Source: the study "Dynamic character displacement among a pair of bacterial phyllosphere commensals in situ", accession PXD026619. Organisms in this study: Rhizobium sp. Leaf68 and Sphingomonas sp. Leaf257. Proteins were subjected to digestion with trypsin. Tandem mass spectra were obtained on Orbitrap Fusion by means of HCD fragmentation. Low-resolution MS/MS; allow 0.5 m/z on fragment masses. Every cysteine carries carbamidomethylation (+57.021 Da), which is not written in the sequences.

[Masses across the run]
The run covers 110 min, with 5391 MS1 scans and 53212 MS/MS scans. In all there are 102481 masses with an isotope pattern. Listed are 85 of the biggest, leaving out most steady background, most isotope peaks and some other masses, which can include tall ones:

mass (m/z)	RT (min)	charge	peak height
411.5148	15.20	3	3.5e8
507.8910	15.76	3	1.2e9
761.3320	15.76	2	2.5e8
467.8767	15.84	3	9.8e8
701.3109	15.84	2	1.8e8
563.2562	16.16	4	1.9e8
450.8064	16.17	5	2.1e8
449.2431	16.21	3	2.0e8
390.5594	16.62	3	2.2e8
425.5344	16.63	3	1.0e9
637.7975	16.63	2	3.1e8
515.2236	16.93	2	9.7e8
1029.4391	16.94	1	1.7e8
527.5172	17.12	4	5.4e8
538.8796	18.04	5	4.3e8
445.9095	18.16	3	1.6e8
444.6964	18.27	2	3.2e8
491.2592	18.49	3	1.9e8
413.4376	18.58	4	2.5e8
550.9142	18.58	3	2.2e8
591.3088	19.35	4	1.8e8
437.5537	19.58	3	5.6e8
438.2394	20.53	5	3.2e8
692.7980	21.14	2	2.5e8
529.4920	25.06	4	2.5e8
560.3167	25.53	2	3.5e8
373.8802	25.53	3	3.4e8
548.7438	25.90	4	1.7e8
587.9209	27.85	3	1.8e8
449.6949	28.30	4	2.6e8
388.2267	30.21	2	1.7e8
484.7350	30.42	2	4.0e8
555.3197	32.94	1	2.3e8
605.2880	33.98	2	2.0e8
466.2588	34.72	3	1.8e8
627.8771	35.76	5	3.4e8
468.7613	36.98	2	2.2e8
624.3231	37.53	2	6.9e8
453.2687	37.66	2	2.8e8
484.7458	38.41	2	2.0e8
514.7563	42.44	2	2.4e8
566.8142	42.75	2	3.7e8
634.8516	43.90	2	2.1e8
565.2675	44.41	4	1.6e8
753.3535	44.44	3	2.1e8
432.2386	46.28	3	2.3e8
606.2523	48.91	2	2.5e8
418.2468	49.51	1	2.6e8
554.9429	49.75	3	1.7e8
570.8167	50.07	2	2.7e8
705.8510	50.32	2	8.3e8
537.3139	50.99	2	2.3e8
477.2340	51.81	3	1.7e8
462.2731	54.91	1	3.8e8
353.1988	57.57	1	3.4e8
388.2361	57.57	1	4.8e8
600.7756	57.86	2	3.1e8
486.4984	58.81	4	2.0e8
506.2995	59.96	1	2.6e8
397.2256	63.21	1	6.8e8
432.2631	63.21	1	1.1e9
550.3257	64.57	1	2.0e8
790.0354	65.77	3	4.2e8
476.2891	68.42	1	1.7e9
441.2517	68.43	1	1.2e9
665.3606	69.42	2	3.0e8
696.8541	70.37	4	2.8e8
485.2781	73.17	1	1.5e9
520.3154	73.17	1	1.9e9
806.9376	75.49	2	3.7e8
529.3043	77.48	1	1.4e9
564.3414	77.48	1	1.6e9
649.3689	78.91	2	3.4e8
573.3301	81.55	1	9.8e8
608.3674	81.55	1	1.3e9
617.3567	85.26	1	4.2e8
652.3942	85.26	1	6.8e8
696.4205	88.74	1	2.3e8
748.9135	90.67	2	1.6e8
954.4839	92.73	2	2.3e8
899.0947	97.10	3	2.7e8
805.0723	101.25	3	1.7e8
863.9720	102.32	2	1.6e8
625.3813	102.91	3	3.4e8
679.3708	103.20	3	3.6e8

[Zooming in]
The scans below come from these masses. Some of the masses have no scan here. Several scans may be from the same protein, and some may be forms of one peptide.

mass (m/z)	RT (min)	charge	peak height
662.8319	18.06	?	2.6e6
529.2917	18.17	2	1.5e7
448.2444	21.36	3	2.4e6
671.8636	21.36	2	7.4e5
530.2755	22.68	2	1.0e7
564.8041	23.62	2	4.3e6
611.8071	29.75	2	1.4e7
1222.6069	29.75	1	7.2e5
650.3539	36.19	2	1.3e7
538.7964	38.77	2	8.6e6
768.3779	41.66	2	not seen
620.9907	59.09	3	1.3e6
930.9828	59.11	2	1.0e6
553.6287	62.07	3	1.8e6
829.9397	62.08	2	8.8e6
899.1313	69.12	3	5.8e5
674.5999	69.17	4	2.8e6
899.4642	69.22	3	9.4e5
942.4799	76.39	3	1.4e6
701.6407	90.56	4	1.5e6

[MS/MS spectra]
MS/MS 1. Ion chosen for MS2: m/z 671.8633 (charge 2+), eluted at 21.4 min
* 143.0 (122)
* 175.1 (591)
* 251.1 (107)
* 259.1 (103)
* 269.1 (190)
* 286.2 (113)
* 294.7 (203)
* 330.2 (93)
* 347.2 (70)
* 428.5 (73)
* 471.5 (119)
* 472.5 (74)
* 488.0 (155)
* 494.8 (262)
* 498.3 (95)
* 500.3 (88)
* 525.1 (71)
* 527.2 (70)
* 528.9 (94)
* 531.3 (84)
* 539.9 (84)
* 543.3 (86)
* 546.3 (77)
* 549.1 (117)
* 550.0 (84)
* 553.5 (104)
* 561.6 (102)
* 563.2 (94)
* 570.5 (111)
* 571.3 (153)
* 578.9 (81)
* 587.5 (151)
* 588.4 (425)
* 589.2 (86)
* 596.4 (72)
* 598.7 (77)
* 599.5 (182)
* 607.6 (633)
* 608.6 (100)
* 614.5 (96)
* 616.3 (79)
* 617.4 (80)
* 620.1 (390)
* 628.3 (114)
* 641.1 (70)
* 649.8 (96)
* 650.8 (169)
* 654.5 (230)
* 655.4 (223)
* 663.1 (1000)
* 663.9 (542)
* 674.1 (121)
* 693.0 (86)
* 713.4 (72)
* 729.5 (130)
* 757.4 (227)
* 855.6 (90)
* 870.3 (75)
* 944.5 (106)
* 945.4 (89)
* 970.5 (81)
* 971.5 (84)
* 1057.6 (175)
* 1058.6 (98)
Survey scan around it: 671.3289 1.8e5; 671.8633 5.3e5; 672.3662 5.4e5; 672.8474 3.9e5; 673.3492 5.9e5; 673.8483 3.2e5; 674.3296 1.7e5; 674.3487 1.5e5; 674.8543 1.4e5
Assignments: y_1+ (175.1) | y_5+ (616.3) | y_6+ (729.5) | y_8+ (944.5) | y_9+ (1057.6) | y_10++ (607.6) | b_2+ (286.2) | b_5+ (614.5) | b_7+ (855.6) | b_7++ (428.5) | b_2-NH3+ (269.1) | b_5-H2O+ (596.4) | parent-H2O++ (663.1) | y_9+ iso1 (1058.6)
Candidate: ERLSQLQNQAR (0.99)
Source protein: HlyD family secretion protein (N4G62_05415, A0ABU5LNE6, Sphingomonas sanguinis)

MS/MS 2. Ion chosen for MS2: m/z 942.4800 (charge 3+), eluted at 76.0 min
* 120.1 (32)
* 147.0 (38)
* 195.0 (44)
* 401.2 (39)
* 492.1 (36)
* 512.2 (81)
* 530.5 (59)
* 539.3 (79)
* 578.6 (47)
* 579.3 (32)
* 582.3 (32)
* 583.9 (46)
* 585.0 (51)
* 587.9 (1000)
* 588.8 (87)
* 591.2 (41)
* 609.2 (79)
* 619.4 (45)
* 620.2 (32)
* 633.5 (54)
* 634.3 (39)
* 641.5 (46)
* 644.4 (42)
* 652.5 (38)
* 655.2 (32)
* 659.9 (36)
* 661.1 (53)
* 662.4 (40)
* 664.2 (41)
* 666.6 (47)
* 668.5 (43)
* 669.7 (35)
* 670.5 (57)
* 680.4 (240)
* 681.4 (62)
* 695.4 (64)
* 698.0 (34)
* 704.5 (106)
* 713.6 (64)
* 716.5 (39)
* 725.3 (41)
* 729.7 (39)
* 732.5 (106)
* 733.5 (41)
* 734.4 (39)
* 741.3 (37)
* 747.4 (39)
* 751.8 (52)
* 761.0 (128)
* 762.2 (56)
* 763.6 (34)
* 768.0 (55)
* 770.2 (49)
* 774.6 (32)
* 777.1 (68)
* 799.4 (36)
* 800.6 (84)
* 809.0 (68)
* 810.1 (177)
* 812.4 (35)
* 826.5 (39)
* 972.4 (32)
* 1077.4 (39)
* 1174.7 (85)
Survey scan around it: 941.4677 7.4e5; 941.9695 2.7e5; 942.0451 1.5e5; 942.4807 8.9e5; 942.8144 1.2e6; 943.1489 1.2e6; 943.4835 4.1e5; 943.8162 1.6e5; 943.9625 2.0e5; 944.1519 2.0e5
Assignments: y_1+ (147.0) | y_10+ (1077.4) | y_11+ (1174.7) | y_11++ (587.9) | b_2+ (195.0) | b_6+ (609.2) | b_7+ (680.4) | b_15++ (713.6) | b_17++ (826.5) | b_6-H2O+ (591.2) | b_7-H2O+ (662.4) | b_15-H2O++ (704.5) | b_16-H2O++ (761.0) | imm. F (120.1) | b_7+ iso1 (681.4)
Candidate: GHVESVAPGTGAQFSLLPPQNATGNFTK (0.90)
Source protein: HlyD family secretion protein (N4G62_05415, A0ABU5LNE6, Sphingomonas sanguinis)

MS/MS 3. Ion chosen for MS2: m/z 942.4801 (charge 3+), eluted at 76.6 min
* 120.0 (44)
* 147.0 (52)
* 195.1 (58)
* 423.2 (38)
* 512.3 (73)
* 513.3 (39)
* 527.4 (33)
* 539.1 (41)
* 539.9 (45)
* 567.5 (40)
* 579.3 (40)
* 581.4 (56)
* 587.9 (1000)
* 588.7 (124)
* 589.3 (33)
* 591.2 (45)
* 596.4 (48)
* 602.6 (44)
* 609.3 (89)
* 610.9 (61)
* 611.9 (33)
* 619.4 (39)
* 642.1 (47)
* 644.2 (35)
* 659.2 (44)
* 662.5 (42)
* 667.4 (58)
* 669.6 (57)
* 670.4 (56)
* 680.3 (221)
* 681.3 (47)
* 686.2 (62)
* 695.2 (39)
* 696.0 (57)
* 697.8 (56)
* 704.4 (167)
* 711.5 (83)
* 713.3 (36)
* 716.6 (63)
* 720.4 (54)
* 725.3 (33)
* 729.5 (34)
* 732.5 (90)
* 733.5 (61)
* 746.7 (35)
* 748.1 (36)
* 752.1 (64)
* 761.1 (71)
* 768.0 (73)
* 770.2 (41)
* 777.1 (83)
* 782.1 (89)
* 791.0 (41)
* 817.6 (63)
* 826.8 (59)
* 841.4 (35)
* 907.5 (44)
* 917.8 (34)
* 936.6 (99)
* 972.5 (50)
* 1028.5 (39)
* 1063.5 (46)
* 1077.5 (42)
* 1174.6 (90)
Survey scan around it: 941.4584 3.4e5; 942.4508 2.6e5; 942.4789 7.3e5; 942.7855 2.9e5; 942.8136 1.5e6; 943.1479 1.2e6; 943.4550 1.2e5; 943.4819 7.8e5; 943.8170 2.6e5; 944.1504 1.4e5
Same precursor as scan 2. The peaks in common include that scan's b_2+, b_6+, b_7+, y_10+, y_11+ and y_11++.
Assignments: y_6+ (667.4) | y_10+ (1077.5) | y_11+ (1174.6) | y_11++ (587.9) | b_2+ (195.1) | b_4+ (423.2) | b_6+ (609.3) | b_7+ (680.3) | b_12+ (1063.5) | y_7-H2O+ (720.4) | b_15-H2O++ (704.4) | a_10+ (907.5) | parent-H2O+++ (936.6) | imm. F (120.0) | b_7+ iso1 (681.3)
Candidate: GHVESVAPGTGAQFSLLPPQNATGNFTK (0.99)
Source protein: HlyD family secretion protein (N4G62_05415, A0ABU5LNE6, Sphingomonas sanguinis)

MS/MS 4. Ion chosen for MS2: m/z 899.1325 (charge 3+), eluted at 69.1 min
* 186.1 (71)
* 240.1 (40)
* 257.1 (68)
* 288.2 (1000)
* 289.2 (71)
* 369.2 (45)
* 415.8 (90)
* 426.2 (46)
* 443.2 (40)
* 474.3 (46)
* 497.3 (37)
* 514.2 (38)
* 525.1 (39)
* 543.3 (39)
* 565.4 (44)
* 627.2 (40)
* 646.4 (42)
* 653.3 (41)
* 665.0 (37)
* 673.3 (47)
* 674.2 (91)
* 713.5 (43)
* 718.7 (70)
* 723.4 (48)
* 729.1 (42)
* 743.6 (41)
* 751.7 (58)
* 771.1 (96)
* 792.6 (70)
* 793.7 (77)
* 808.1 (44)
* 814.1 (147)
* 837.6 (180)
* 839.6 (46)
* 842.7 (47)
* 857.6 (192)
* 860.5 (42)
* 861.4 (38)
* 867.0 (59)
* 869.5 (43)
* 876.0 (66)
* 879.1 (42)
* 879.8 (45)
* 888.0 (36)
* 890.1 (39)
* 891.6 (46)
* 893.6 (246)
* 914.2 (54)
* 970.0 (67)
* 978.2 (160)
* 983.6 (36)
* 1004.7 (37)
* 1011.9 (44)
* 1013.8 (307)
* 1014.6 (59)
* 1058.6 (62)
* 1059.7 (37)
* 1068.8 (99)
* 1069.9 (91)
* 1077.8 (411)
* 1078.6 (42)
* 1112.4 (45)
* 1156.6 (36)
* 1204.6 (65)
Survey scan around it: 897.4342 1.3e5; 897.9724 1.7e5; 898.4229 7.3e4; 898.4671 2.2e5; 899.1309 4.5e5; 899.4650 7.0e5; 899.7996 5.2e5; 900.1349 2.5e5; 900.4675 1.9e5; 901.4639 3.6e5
Assignments: y_2+ (288.2) | y_4+ (474.3) | y_6+ (674.2) | y_7++ (415.8) | y_9+ (1058.6) | y_12++ (665.0) | y_13++ (729.1) | y_15++ (857.6) | y_16++ (914.2) | y_17++ (978.2) | y_18++ (1013.8) | y_19++ (1077.8) | y_21+++ (771.1) | y_22+++ (814.1) | y_23+++ (837.6) | b_2+ (186.1) | b_3+ (257.1) | b_5+ (443.2) | b_9+ (869.5) | b_17++ (876.0) | b_23++ (1204.6) | y_19-H2O++ (1068.8) | b_3-NH3+ (240.1) | b_4-NH3+ (369.2) | b_5-NH3+ (426.2) | b_7-NH3+ (653.3) | b_8-H2O+ (723.4) | parent-H2O+++ (893.6) | y_9+ iso1 (1059.7)
Candidate: ANAEGVQAQIKEQQAAIDRAEADLR (0.99)
Source protein: HlyD family secretion protein (N4G62_05415, A0ABU5LNE6, Sphingomonas sanguinis)

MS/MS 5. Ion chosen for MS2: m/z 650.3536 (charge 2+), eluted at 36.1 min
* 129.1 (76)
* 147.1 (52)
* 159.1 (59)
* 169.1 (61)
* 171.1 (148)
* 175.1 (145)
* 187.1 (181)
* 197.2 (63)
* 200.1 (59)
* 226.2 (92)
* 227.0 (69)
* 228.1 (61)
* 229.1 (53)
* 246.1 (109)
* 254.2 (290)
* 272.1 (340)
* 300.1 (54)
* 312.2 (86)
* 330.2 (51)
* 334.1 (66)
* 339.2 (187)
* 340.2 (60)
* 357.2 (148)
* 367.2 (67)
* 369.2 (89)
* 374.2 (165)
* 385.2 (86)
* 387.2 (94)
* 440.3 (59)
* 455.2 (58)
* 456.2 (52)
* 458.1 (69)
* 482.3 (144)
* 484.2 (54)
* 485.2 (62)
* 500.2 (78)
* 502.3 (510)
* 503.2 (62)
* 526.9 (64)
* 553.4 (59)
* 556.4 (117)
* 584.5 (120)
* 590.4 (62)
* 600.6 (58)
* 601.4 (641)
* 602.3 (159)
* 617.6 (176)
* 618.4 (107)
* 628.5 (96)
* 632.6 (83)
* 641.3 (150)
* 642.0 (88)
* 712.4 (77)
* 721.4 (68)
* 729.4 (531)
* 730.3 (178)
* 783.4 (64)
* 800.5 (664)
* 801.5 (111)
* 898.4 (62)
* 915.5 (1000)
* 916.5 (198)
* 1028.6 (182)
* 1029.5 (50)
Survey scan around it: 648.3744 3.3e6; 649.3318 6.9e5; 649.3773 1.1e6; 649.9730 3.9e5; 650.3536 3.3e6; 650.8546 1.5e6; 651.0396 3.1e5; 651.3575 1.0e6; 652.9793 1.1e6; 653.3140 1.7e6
Assignments: y_1+ (175.1) | y_2+ (246.1) | y_3+ (374.2) | y_4+ (502.3) | y_5+ (601.4) | y_6+ (729.4) | y_7+ (800.5) | y_8+ (915.5) | y_8++ (458.1) | y_9+ (1028.6) | b_2+ (171.1) | b_3+ (272.1) | b_4+ (385.2) | b_5+ (500.2) | y_4-H2O+ (484.2) | y_4-NH3+ (485.2) | y_6-NH3+ (712.4) | y_7-NH3+ (783.4) | y_10-H2O++ (556.4) | b_3-H2O+ (254.2) | b_4-H2O+ (367.2) | b_5-H2O+ (482.3) | b_6-H2O+ (553.4) | a_4+ or y_3-NH3+ (357.2) | parent-H2O++ (641.3) | y_4+ iso1 (503.2) | y_5+ iso1 (602.3) | y_6+ iso1 (730.3) | y_7+ iso1 (801.5) | y_8+ iso1 (916.5) | y_9+ iso1 (1029.5)
Candidate: IGTLDAQVQQAR (0.99)
Source protein: HlyD family secretion protein (N4G62_05415, A0ABU5LNE6, Sphingomonas sanguinis)

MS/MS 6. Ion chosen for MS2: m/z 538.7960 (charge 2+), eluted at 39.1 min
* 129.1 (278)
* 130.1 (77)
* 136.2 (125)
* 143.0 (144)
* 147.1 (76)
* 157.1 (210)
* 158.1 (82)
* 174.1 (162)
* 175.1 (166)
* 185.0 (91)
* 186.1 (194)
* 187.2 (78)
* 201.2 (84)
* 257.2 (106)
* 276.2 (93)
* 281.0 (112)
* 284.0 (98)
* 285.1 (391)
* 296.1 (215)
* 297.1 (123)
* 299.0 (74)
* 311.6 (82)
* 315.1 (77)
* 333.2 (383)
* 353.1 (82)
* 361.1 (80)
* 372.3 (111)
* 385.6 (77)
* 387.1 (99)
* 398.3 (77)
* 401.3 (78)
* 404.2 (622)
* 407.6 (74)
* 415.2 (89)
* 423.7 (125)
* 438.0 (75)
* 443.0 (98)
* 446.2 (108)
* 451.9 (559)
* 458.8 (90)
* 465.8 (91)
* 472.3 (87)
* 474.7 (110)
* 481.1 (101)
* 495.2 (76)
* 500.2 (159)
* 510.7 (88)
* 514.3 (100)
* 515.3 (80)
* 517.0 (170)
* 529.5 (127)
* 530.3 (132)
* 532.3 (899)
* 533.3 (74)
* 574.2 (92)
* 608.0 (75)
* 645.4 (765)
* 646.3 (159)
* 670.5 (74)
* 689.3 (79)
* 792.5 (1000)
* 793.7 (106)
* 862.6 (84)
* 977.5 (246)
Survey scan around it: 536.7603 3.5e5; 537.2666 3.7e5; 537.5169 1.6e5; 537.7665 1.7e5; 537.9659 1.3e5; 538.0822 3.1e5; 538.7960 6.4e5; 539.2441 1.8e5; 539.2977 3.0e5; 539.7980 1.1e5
Assignments: y_1+ (175.1) | y_2+ (276.2) | y_3+ (333.2) | y_4+ (404.2) | y_5+ (532.3) | y_6+ (645.4) | y_7+ (792.5) | y_9+ (977.5) | b_3+ (285.1) | y_3-H2O+ (315.1) | y_8-H2O++ (451.9) | b_4-NH3+ (415.2) | a_2+ (129.1) | a_3+ (257.2) | b_2+ or y_1-H2O+ (157.1) | y_5+ iso1 (533.3) | y_6+ iso1 (646.3)
Candidate: VGQFLQAGTR (0.99)
Source protein: HlyD family secretion protein (N4G62_05415, A0ABU5LNE6, Sphingomonas sanguinis)

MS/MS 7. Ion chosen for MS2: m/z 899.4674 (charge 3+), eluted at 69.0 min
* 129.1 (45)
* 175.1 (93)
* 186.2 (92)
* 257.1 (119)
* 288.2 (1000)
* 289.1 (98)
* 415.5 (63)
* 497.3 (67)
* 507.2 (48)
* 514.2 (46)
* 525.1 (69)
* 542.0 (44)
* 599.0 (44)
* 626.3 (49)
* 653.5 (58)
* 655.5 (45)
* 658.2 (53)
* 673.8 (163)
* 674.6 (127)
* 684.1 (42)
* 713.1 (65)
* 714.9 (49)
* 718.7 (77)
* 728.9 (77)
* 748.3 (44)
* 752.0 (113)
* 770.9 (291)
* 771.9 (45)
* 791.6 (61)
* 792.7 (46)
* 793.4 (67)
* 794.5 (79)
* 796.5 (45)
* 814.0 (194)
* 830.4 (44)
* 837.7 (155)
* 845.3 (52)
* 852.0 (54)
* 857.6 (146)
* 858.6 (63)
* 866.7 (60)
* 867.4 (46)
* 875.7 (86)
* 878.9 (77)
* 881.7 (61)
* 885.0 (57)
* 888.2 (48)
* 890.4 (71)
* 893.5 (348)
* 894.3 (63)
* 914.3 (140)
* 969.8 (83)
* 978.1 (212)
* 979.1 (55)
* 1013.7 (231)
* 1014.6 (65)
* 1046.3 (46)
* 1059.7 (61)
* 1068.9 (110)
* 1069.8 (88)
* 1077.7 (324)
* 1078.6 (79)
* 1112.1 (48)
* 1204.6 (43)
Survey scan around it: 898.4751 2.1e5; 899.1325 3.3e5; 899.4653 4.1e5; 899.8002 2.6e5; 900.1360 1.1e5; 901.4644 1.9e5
Assignments: y_1+ (175.1) | y_2+ (288.2) | y_7+ (830.4) | y_13++ (728.9) | y_14++ (793.4) | y_15++ (857.6) | y_16++ (914.3) | y_17++ (978.1) | y_18++ (1013.7) | y_19++ (1077.7) | y_20+++ (752.0) | y_21+++ (770.9) | y_22+++ (814.0) | y_23+++ (837.7) | b_2+ (186.2) | b_3+ (257.1) | b_14++ (748.3) | b_23++ (1204.6) | y_24+++ or b_17++ (875.7) | parent-H2O+++ (893.5)
Candidate: ANAEGVQAQIKEQQAAIDRAEADLR with an M+1 precursor (0.99)
Source protein: HlyD family secretion protein (N4G62_05415, A0ABU5LNE6, Sphingomonas sanguinis)

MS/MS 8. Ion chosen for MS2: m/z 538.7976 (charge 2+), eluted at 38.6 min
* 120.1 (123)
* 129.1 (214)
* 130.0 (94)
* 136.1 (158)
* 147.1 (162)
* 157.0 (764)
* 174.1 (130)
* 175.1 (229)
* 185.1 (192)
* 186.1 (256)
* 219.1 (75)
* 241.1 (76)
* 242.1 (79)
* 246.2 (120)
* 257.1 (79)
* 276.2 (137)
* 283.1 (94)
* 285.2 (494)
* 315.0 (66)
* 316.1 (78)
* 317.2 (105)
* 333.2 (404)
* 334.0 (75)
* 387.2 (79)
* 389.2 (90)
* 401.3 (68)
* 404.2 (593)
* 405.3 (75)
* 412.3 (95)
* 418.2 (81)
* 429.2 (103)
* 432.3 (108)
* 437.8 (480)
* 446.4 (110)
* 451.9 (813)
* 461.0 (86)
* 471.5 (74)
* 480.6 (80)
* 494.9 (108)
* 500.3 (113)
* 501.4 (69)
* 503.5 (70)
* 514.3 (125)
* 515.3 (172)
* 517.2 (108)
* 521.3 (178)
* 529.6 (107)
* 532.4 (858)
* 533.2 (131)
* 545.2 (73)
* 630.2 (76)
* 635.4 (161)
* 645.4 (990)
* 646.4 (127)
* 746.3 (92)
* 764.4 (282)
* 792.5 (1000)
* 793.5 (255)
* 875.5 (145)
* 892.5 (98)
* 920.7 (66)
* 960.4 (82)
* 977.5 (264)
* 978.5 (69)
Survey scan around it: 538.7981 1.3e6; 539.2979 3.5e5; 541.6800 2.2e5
The same precursor as scan 6 and at about the same time. The peaks in common include scan 6's y_1+, y_2+, y_3+, y_4+, y_5+, y_6+, y_7+ and y_9+.
Assignments: y_1+ (175.1) | y_2+ (276.2) | y_3+ (333.2) | y_4+ (404.2) | y_5+ (532.4) | y_6+ (645.4) | y_7+ (792.5) | y_8++ (461.0) | y_9+ (977.5) | b_2+ (157.0) | b_3+ (285.2) | b_4+ (432.3) | b_5+ (545.2) | y_3-NH3+ (316.1) | y_4-NH3+ (387.2) | y_5-H2O+ (514.3) | a_2+ (129.1) | a_3+ (257.1) | imm. F (120.1) | y_4+ iso1 (405.3) | y_5+ iso1 (533.2) | y_6+ iso1 (646.4) | y_7+ iso1 (793.5) | y_9+ iso1 (978.5)
Candidate: VGQFLQAGTR (0.99)
Source protein: HlyD family secretion protein (N4G62_05415, A0ABU5LNE6, Sphingomonas sanguinis)

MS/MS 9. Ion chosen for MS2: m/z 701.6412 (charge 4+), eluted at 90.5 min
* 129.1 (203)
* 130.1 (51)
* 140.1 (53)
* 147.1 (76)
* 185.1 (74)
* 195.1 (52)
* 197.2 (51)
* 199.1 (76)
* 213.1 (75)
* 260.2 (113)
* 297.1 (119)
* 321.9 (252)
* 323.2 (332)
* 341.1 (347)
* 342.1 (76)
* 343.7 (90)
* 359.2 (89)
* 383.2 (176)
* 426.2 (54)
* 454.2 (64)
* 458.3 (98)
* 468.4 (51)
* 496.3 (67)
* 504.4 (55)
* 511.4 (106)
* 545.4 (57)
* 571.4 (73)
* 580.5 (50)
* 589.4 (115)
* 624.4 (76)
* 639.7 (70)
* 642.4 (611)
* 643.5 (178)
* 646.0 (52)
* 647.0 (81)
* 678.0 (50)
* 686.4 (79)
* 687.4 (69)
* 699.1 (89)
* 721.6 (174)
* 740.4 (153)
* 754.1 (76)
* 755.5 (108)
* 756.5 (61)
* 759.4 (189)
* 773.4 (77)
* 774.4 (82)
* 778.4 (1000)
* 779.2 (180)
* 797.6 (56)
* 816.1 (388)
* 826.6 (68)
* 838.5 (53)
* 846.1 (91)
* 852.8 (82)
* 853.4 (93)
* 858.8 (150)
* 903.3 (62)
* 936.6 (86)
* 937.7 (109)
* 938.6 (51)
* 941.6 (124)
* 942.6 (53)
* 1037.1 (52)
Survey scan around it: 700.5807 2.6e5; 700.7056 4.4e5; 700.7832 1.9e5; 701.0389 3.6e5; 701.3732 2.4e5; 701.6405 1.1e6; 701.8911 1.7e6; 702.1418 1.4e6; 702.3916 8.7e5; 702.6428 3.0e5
Assignments: y_1+ (147.1) | y_2+ (260.2) | y_3++ (195.1) | y_5+ (545.4) | y_7+ (755.5) | y_8+ (826.6) | y_9+ (941.6) | y_13++ (699.1) | y_22+++ (778.4) | y_24+++ (858.8) | b_3+ (359.2) | b_7+ (773.4) | y_1-H2O+ (129.1) | b_2-H2O+ (213.1) | b_3-H2O+ (341.1) | b_4-H2O+ (454.2) | b_5-H2O+ (511.4) | y_6++ or b_6++ (321.9) | y_6+ or b_6+ (642.4) | y_20+++ or b_20+++ (721.6) | y_21+++ or b_14-H2O++ (759.4) | y_23+++ or b_15-H2O++ (816.1) | y_7+ iso1 (756.5) | y_9+ iso1 (942.6)
Candidate: ETQLGLMRPGQPVKIDVDALPGVEIK (0.99)
Source protein: HlyD family secretion protein (N4G62_05415, A0ABU5LNE6, Sphingomonas sanguinis)

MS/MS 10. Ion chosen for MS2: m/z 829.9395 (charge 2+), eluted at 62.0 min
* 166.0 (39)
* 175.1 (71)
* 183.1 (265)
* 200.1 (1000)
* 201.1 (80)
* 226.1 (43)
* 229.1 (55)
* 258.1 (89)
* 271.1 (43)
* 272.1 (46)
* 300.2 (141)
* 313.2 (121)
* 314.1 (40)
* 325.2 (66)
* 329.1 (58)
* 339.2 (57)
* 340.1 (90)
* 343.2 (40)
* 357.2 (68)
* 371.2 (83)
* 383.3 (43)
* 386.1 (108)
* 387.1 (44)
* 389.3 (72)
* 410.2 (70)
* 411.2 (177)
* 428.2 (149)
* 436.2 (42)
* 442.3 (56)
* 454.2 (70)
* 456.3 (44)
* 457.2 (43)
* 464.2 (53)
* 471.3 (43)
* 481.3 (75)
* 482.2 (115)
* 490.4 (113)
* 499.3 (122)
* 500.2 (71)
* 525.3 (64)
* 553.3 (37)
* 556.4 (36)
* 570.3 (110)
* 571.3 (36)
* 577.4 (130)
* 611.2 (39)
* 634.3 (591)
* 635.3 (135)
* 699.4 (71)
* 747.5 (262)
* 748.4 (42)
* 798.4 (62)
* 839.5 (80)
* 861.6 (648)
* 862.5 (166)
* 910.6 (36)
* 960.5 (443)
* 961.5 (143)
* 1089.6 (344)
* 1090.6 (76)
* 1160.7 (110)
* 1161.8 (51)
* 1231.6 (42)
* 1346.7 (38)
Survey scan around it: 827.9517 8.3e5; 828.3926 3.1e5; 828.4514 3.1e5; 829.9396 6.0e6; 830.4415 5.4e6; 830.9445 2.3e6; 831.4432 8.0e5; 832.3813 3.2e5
Assignments: y_1+ (175.1) | y_3+ (389.3) | y_4+ (490.4) | y_5+ (577.4) | y_6+ (634.3) | y_7+ (747.5) | y_8+ (861.6) | y_9+ (960.5) | y_10+ (1089.6) | y_11+ (1160.7) | y_12+ (1231.6) | y_13+ (1346.7) | b_2+ (200.1) | b_3+ (313.2) | b_4+ (428.2) | b_5+ (499.3) | b_6+ (570.3) | b_7+ (699.4) | b_8+ (798.4) | y_3-H2O+ (371.2) | b_2-NH3+ (183.1) | b_4-H2O+ (410.2) | b_4-NH3+ (411.2) | b_5-H2O+ (481.3) | b_5-NH3+ (482.2) | b_6-NH3+ (553.3) | a_5+ (471.3) | b_6+ iso1 (571.3) | y_6+ iso1 (635.3) | y_7+ iso1 (748.4) | y_8+ iso1 (862.5) | y_9+ iso1 (961.5) | y_10+ iso1 (1090.6) | y_11+ iso1 (1161.8)
Candidate: AQLDAAEVNLGSTTIR (0.99)
Source protein: HlyD family secretion protein (N4G62_05415, A0ABU5LNE6, Sphingomonas sanguinis)

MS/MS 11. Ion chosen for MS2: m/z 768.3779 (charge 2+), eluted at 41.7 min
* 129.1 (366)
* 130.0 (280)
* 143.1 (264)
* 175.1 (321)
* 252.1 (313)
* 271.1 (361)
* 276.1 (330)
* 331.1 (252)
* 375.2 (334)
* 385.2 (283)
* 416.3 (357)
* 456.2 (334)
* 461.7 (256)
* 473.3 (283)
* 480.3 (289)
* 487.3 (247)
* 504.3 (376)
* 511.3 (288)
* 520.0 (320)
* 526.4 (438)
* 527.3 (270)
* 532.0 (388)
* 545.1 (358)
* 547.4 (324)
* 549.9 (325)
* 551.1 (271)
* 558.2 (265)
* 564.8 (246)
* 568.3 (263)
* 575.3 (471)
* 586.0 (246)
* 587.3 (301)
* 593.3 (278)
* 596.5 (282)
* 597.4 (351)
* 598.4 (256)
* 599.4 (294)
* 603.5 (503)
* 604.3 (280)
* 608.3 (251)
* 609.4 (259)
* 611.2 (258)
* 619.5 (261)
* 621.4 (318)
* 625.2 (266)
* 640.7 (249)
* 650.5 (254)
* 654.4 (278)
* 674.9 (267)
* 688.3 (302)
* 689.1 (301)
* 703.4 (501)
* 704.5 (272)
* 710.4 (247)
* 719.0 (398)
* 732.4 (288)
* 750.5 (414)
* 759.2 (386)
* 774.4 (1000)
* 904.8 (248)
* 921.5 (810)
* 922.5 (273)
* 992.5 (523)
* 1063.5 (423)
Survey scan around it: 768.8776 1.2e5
Assignments: y_1+ (175.1) | y_2+ (276.1) | y_3+ (375.2) | y_4+ (504.3) | y_5+ (575.3) | y_6+ (703.4) | y_7+ (774.4) | y_8+ (921.5) | y_8++ (461.7) | y_9+ (992.5) | y_10+ (1063.5) | b_2+ (143.1) | b_3+ (271.1) | b_5+ (473.3) | y_4-NH3+ (487.3) | b_5-NH3+ (456.2) | parent-H2O++ (759.2) | y_6+ iso1 (704.5) | y_8+ iso1 (922.5)
Candidate: AAQSDAAFAQAEVTR (0.99)
Source protein: HlyD family secretion protein (N4G62_05415, A0ABU5LNE6, Sphingomonas sanguinis)

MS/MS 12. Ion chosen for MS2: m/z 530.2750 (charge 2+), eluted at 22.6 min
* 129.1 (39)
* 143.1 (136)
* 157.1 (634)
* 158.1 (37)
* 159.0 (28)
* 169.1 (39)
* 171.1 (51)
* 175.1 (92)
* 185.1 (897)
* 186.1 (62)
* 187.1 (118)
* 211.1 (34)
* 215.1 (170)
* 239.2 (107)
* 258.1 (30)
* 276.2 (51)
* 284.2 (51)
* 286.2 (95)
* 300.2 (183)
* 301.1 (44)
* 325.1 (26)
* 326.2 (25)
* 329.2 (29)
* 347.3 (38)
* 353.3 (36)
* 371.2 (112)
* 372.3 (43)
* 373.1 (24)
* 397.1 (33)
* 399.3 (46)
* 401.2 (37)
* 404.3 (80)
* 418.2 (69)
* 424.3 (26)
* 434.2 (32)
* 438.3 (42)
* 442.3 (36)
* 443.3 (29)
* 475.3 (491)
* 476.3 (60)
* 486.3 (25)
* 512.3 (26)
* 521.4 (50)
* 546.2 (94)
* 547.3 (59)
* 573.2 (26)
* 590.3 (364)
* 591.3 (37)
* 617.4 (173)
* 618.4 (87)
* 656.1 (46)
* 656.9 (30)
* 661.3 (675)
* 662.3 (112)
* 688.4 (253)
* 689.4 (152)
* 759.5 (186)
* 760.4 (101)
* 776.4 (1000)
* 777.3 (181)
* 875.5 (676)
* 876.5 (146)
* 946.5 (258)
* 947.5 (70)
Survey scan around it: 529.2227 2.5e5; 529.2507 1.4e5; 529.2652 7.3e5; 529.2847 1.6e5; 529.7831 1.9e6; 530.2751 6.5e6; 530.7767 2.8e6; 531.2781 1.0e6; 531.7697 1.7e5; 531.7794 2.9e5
Assignments: y_1+ (175.1) | y_2+ (276.2) | y_3+ (404.3) | y_4+ (475.3) | y_5+ (590.3) | y_6+ (661.3) | y_7+ (776.4) | y_8+ (875.5) | y_8++ (438.3) | y_9+ (946.5) | b_2+ (185.1) | b_3+ (284.2) | b_4+ (399.3) | y_2-H2O+ (258.1) | y_5-NH3+ (573.2) | a_2+ (157.1) | a_4+ (371.2) | a_5+ (442.3) | parent-H2O++ (521.4) | y_4+ iso1 (476.3) | y_5+ iso1 (591.3) | y_6+ iso1 (662.3) | y_7+ iso1 (777.3) | y_8+ iso1 (876.5) | y_9+ iso1 (947.5)
Candidate: IAVDADAQTR (0.99)
Source protein: HlyD family secretion protein (N4G62_05415, A0ABU5LNE6, Sphingomonas sanguinis)

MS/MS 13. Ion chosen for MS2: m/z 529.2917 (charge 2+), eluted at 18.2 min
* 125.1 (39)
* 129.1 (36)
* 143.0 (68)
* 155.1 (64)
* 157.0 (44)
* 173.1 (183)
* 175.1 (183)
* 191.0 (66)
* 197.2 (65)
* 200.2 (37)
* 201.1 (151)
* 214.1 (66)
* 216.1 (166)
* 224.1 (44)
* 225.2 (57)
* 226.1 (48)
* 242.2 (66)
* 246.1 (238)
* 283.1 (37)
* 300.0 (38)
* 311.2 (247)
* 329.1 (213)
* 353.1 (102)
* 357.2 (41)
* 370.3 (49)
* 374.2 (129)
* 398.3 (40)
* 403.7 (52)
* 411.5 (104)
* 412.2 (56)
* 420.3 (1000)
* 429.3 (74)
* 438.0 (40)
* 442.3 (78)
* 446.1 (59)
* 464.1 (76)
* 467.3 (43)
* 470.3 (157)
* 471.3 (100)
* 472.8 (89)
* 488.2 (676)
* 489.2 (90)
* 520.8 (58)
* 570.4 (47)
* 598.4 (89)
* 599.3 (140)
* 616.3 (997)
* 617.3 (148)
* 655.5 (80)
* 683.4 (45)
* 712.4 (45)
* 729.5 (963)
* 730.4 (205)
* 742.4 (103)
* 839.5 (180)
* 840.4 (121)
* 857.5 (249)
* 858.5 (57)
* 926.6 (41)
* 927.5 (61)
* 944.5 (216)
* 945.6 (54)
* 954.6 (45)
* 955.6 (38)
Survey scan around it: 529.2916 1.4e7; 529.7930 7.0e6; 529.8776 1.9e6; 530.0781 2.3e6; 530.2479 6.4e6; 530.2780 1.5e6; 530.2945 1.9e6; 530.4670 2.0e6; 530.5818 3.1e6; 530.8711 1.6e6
Relative to scan 1, the neutral mass is about 285.14 Da lighter. Recurring here: scan 1's y_1+, y_5+, y_6+ and y_8+. Shifted by that mass: scan 1's b_5+ to 329.1 (b_3+ here), b_7+ to 570.4 (b_5+ here).
Assignments: y_1+ (175.1) | y_2+ (246.1) | y_3+ (374.2) | y_4+ (488.2) | y_5+ (616.3) | y_6+ (729.5) | y_7+ (857.5) | y_7++ (429.3) | y_8+ (944.5) | y_8++ (472.8) | b_2+ (201.1) | b_3+ (329.1) | b_4+ (442.3) | b_5+ (570.4) | y_1-H2O+ (157.0) | y_3-NH3+ (357.2) | y_5-NH3+ (599.3) | y_6-NH3+ (712.4) | y_8-NH3+ (927.5) | b_3-H2O+ (311.2) | a_2+ (173.1) | y_4+ iso1 (489.2) | y_5+ iso1 (617.3) | y_6+ iso1 (730.4) | y_7+ iso1 (858.5) | y_8+ iso1 (945.6)
Candidate: LSQLQNQAR (0.99)
Source protein: HlyD family secretion protein (N4G62_05415, A0ABU5LNE6, Sphingomonas sanguinis)

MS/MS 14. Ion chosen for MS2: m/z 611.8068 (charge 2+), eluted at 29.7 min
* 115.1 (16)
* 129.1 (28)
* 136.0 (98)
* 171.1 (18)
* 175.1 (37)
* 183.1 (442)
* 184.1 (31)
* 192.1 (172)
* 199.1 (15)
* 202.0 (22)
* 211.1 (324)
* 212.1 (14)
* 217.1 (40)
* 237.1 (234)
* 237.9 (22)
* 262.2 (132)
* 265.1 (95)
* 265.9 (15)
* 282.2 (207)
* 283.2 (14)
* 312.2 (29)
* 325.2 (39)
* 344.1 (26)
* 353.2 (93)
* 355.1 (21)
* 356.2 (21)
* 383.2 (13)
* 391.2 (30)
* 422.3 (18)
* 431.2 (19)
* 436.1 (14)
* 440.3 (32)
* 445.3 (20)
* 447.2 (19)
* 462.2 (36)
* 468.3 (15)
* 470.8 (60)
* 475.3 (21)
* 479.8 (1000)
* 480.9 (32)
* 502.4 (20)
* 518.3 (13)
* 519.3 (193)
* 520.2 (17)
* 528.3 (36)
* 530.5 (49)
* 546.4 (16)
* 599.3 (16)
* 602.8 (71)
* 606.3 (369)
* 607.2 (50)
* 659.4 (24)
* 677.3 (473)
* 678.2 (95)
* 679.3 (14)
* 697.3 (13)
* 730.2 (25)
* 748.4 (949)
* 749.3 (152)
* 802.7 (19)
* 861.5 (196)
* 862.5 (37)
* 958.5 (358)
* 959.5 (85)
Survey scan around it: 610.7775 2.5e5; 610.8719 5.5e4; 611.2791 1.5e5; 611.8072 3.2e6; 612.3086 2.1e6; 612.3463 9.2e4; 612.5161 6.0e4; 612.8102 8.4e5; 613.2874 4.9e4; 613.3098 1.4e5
Assignments: y_1+ (175.1) | y_2+ (262.2) | y_3+ (391.2) | y_4+ (462.2) | y_5+ (519.3) | y_6+ (606.3) | y_7+ (677.3) | y_8+ (748.4) | y_9+ (861.5) | y_10+ (958.5) | y_10++ (479.8) | y_11++ (530.5) | b_2+ (265.1) | b_4+ (475.3) | y_7-H2O+ (659.4) | b_3-H2O+ (344.1) | b_5-H2O+ (528.3) | a_2+ (237.1) | parent-H2O++ (602.8) | y_5+ iso1 (520.2) | y_6+ iso1 (607.2) | y_7+ iso1 (678.2) | y_8+ iso1 (749.3) | y_9+ iso1 (862.5) | y_10+ iso1 (959.5)
Candidate: YTPLAASGAESR (0.99)
Source protein: HlyD family secretion protein (N4G62_05415, A0ABU5LNE6, Sphingomonas sanguinis)

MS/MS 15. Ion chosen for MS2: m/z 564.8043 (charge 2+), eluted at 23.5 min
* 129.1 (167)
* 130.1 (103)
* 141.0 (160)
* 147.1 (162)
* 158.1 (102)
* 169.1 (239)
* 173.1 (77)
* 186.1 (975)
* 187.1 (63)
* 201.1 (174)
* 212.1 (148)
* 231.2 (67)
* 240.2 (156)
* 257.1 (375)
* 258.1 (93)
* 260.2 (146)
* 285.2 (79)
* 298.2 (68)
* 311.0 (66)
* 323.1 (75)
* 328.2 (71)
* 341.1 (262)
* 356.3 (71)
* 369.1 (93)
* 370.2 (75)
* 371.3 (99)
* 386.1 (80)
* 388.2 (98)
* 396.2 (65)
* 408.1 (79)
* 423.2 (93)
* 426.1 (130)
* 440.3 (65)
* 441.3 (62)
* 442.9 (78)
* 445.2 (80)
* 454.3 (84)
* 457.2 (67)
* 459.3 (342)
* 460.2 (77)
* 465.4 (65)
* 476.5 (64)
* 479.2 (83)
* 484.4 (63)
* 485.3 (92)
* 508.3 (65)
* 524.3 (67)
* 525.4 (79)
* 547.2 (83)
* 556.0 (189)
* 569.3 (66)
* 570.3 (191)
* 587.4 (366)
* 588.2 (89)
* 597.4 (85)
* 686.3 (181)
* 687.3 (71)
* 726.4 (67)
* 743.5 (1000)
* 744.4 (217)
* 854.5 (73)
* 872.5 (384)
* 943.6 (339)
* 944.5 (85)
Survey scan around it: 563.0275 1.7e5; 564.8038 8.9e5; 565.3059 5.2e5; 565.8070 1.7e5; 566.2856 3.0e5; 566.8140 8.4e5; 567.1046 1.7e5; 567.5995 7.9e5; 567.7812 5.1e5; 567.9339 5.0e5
Assignments: y_1+ (147.1) | y_2+ (260.2) | y_3+ (388.2) | y_4+ (459.3) | y_5+ (587.4) | y_6+ (686.3) | y_7+ (743.5) | y_8+ (872.5) | y_9+ (943.6) | b_2+ (186.1) | b_3+ (257.1) | b_4+ (386.1) | y_1-H2O+ (129.1) | y_3-NH3+ (371.3) | y_5-H2O+ (569.3) | y_5-NH3+ (570.3) | y_7-NH3+ (726.4) | y_8-H2O+ (854.5) | b_2-NH3+ (169.1) | b_3-NH3+ (240.2) | b_4-NH3+ (369.1) | b_5-NH3+ (426.1) | b_6-H2O+ (524.3) | b_6-NH3+ (525.4) | a_2+ (158.1) | parent-H2O++ (556.0) | y_4+ iso1 (460.2) | y_5+ iso1 (588.2) | y_6+ iso1 (687.3) | y_7+ iso1 (744.4) | y_9+ iso1 (944.5)
Candidate: ANAEGVQAQIK (0.99)
Source protein: HlyD family secretion protein (N4G62_05415, A0ABU5LNE6, Sphingomonas sanguinis)

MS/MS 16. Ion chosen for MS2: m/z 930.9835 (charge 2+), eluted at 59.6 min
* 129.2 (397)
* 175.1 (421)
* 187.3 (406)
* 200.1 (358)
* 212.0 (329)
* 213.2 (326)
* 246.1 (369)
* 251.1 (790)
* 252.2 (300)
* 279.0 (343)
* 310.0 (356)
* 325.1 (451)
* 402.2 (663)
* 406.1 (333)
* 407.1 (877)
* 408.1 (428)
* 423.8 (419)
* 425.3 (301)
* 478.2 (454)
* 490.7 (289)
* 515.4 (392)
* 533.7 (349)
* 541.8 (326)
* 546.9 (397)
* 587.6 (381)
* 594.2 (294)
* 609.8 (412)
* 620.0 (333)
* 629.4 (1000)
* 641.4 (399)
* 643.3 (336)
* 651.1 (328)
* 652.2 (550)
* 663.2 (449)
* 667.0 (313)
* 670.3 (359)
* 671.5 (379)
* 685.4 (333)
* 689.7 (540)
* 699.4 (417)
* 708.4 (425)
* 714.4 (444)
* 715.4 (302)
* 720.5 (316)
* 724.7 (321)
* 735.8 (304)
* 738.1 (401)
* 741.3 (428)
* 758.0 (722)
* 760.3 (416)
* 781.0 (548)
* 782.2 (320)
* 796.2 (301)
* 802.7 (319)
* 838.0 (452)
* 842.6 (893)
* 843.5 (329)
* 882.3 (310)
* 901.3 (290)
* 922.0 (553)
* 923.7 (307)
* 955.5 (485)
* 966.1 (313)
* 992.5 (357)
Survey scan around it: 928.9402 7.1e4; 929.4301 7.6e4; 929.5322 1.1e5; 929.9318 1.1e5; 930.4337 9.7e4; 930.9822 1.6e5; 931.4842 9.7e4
Assignments: y_1+ (175.1) | y_2+ (246.1) | y_4+ (402.2) | y_5+ (515.4) | y_6+ (643.3) | y_7+ (714.4) | y_9+ (955.5) | b_2+ (279.0) | b_3+ (407.1) | b_4+ (478.2) | b_7-H2O+ (760.3) | a_2+ (251.1) | parent-H2O++ (922.0)
Candidate: DYQAQTAQIQAQIGVAR (0.99)
Source protein: HlyD family secretion protein (N4G62_05415, A0ABU5LNE6, Sphingomonas sanguinis)

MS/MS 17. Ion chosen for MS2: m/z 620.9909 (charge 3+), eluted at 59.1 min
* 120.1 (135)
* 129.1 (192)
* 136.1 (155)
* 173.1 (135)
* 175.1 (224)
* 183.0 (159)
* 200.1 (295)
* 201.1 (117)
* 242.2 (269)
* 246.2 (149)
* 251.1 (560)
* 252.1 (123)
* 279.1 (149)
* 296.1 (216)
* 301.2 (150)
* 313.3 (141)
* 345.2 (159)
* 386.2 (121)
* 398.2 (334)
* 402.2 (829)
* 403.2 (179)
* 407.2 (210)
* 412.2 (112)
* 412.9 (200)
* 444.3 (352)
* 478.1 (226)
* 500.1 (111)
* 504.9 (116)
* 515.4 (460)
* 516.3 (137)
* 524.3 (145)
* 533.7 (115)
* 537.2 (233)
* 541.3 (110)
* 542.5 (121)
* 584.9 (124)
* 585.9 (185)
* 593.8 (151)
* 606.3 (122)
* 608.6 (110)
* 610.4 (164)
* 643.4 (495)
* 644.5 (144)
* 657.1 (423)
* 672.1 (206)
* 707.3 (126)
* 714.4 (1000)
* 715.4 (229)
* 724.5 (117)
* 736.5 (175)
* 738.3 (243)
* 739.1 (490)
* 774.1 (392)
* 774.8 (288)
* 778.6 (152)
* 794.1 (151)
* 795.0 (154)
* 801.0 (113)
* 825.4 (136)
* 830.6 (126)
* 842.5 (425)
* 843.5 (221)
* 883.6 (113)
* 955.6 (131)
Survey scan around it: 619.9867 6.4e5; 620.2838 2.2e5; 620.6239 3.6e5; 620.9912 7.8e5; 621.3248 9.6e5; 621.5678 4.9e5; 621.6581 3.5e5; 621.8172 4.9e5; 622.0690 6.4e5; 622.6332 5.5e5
The same neutral mass as scan 16, in a different charge state. The peaks in common include that scan's b_3+, y_1+, y_2+, y_4+, y_5+, y_6+, y_7+ and y_9+.
Assignments: y_1+ (175.1) | y_2+ (246.2) | y_3+ (345.2) | y_3++ (173.1) | y_4+ (402.2) | y_5+ (515.4) | y_6+ (643.4) | y_7+ (714.4) | y_8+ (842.5) | y_9+ (955.6) | y_10++ (542.5) | b_2+ (279.1) | b_3+ (407.2) | b_5+ (606.3) | b_6+ (707.3) | a_2+ (251.1) | imm. Y (136.1) | y_4+ iso1 (403.2) | y_5+ iso1 (516.3) | y_6+ iso1 (644.5) | y_7+ iso1 (715.4) | y_8+ iso1 (843.5)
Candidate: DYQAQTAQIQAQIGVAR (0.99)
Source protein: HlyD family secretion protein (N4G62_05415, A0ABU5LNE6, Sphingomonas sanguinis)

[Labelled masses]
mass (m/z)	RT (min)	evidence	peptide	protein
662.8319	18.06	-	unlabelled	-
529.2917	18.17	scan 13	LSQLQNQAR	HlyD family secretion protein (A0ABU5LNE6)
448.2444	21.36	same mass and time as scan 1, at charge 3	ERLSQLQNQAR	HlyD family secretion protein (A0ABU5LNE6)
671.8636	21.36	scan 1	ERLSQLQNQAR	HlyD family secretion protein (A0ABU5LNE6)
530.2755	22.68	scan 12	IAVDADAQTR	HlyD family secretion protein (A0ABU5LNE6)
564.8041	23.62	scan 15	ANAEGVQAQIK	HlyD family secretion protein (A0ABU5LNE6)
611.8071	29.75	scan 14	YTPLAASGAESR	HlyD family secretion protein (A0ABU5LNE6)
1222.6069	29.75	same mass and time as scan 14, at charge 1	YTPLAASGAESR	HlyD family secretion protein (A0ABU5LNE6)
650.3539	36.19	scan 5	IGTLDAQVQQAR	HlyD family secretion protein (A0ABU5LNE6)
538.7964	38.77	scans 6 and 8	VGQFLQAGTR	HlyD family secretion protein (A0ABU5LNE6)
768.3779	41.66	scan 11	AAQSDAAFAQAEVTR	HlyD family secretion protein (A0ABU5LNE6)
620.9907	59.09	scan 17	DYQAQTAQIQAQIGVAR	HlyD family secretion protein (A0ABU5LNE6)
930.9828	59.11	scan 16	DYQAQTAQIQAQIGVAR	HlyD family secretion protein (A0ABU5LNE6)
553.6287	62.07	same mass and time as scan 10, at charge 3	AQLDAAEVNLGSTTIR	HlyD family secretion protein (A0ABU5LNE6)
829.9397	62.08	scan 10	AQLDAAEVNLGSTTIR	HlyD family secretion protein (A0ABU5LNE6)
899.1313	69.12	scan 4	ANAEGVQAQIKEQQAAIDRAEADLR	HlyD family secretion protein (A0ABU5LNE6)
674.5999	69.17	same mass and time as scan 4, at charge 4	ANAEGVQAQIKEQQAAIDRAEADLR	HlyD family secretion protein (A0ABU5LNE6)
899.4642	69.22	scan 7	ANAEGVQAQIKEQQAAIDRAEADLR with an M+1 precursor	HlyD family secretion protein (A0ABU5LNE6)
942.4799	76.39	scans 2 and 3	GHVESVAPGTGAQFSLLPPQNATGNFTK	HlyD family secretion protein (A0ABU5LNE6)
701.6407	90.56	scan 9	ETQLGLMRPGQPVKIDVDALPGVEIK	HlyD family secretion protein (A0ABU5LNE6)

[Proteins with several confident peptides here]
- Scans 1, 2, 3, 4, 5, 6, 7, 8, 9, 10, 11, 12, 13, 14, 15, 16 and 17: 13 peptides of HlyD family secretion protein (N4G62_05415, A0ABU5LNE6, Sphingomonas sanguinis). These scans cover residues 111-190, 210-221, 229-244, 258-267, 285-338 and 347-356 of its 398 residues.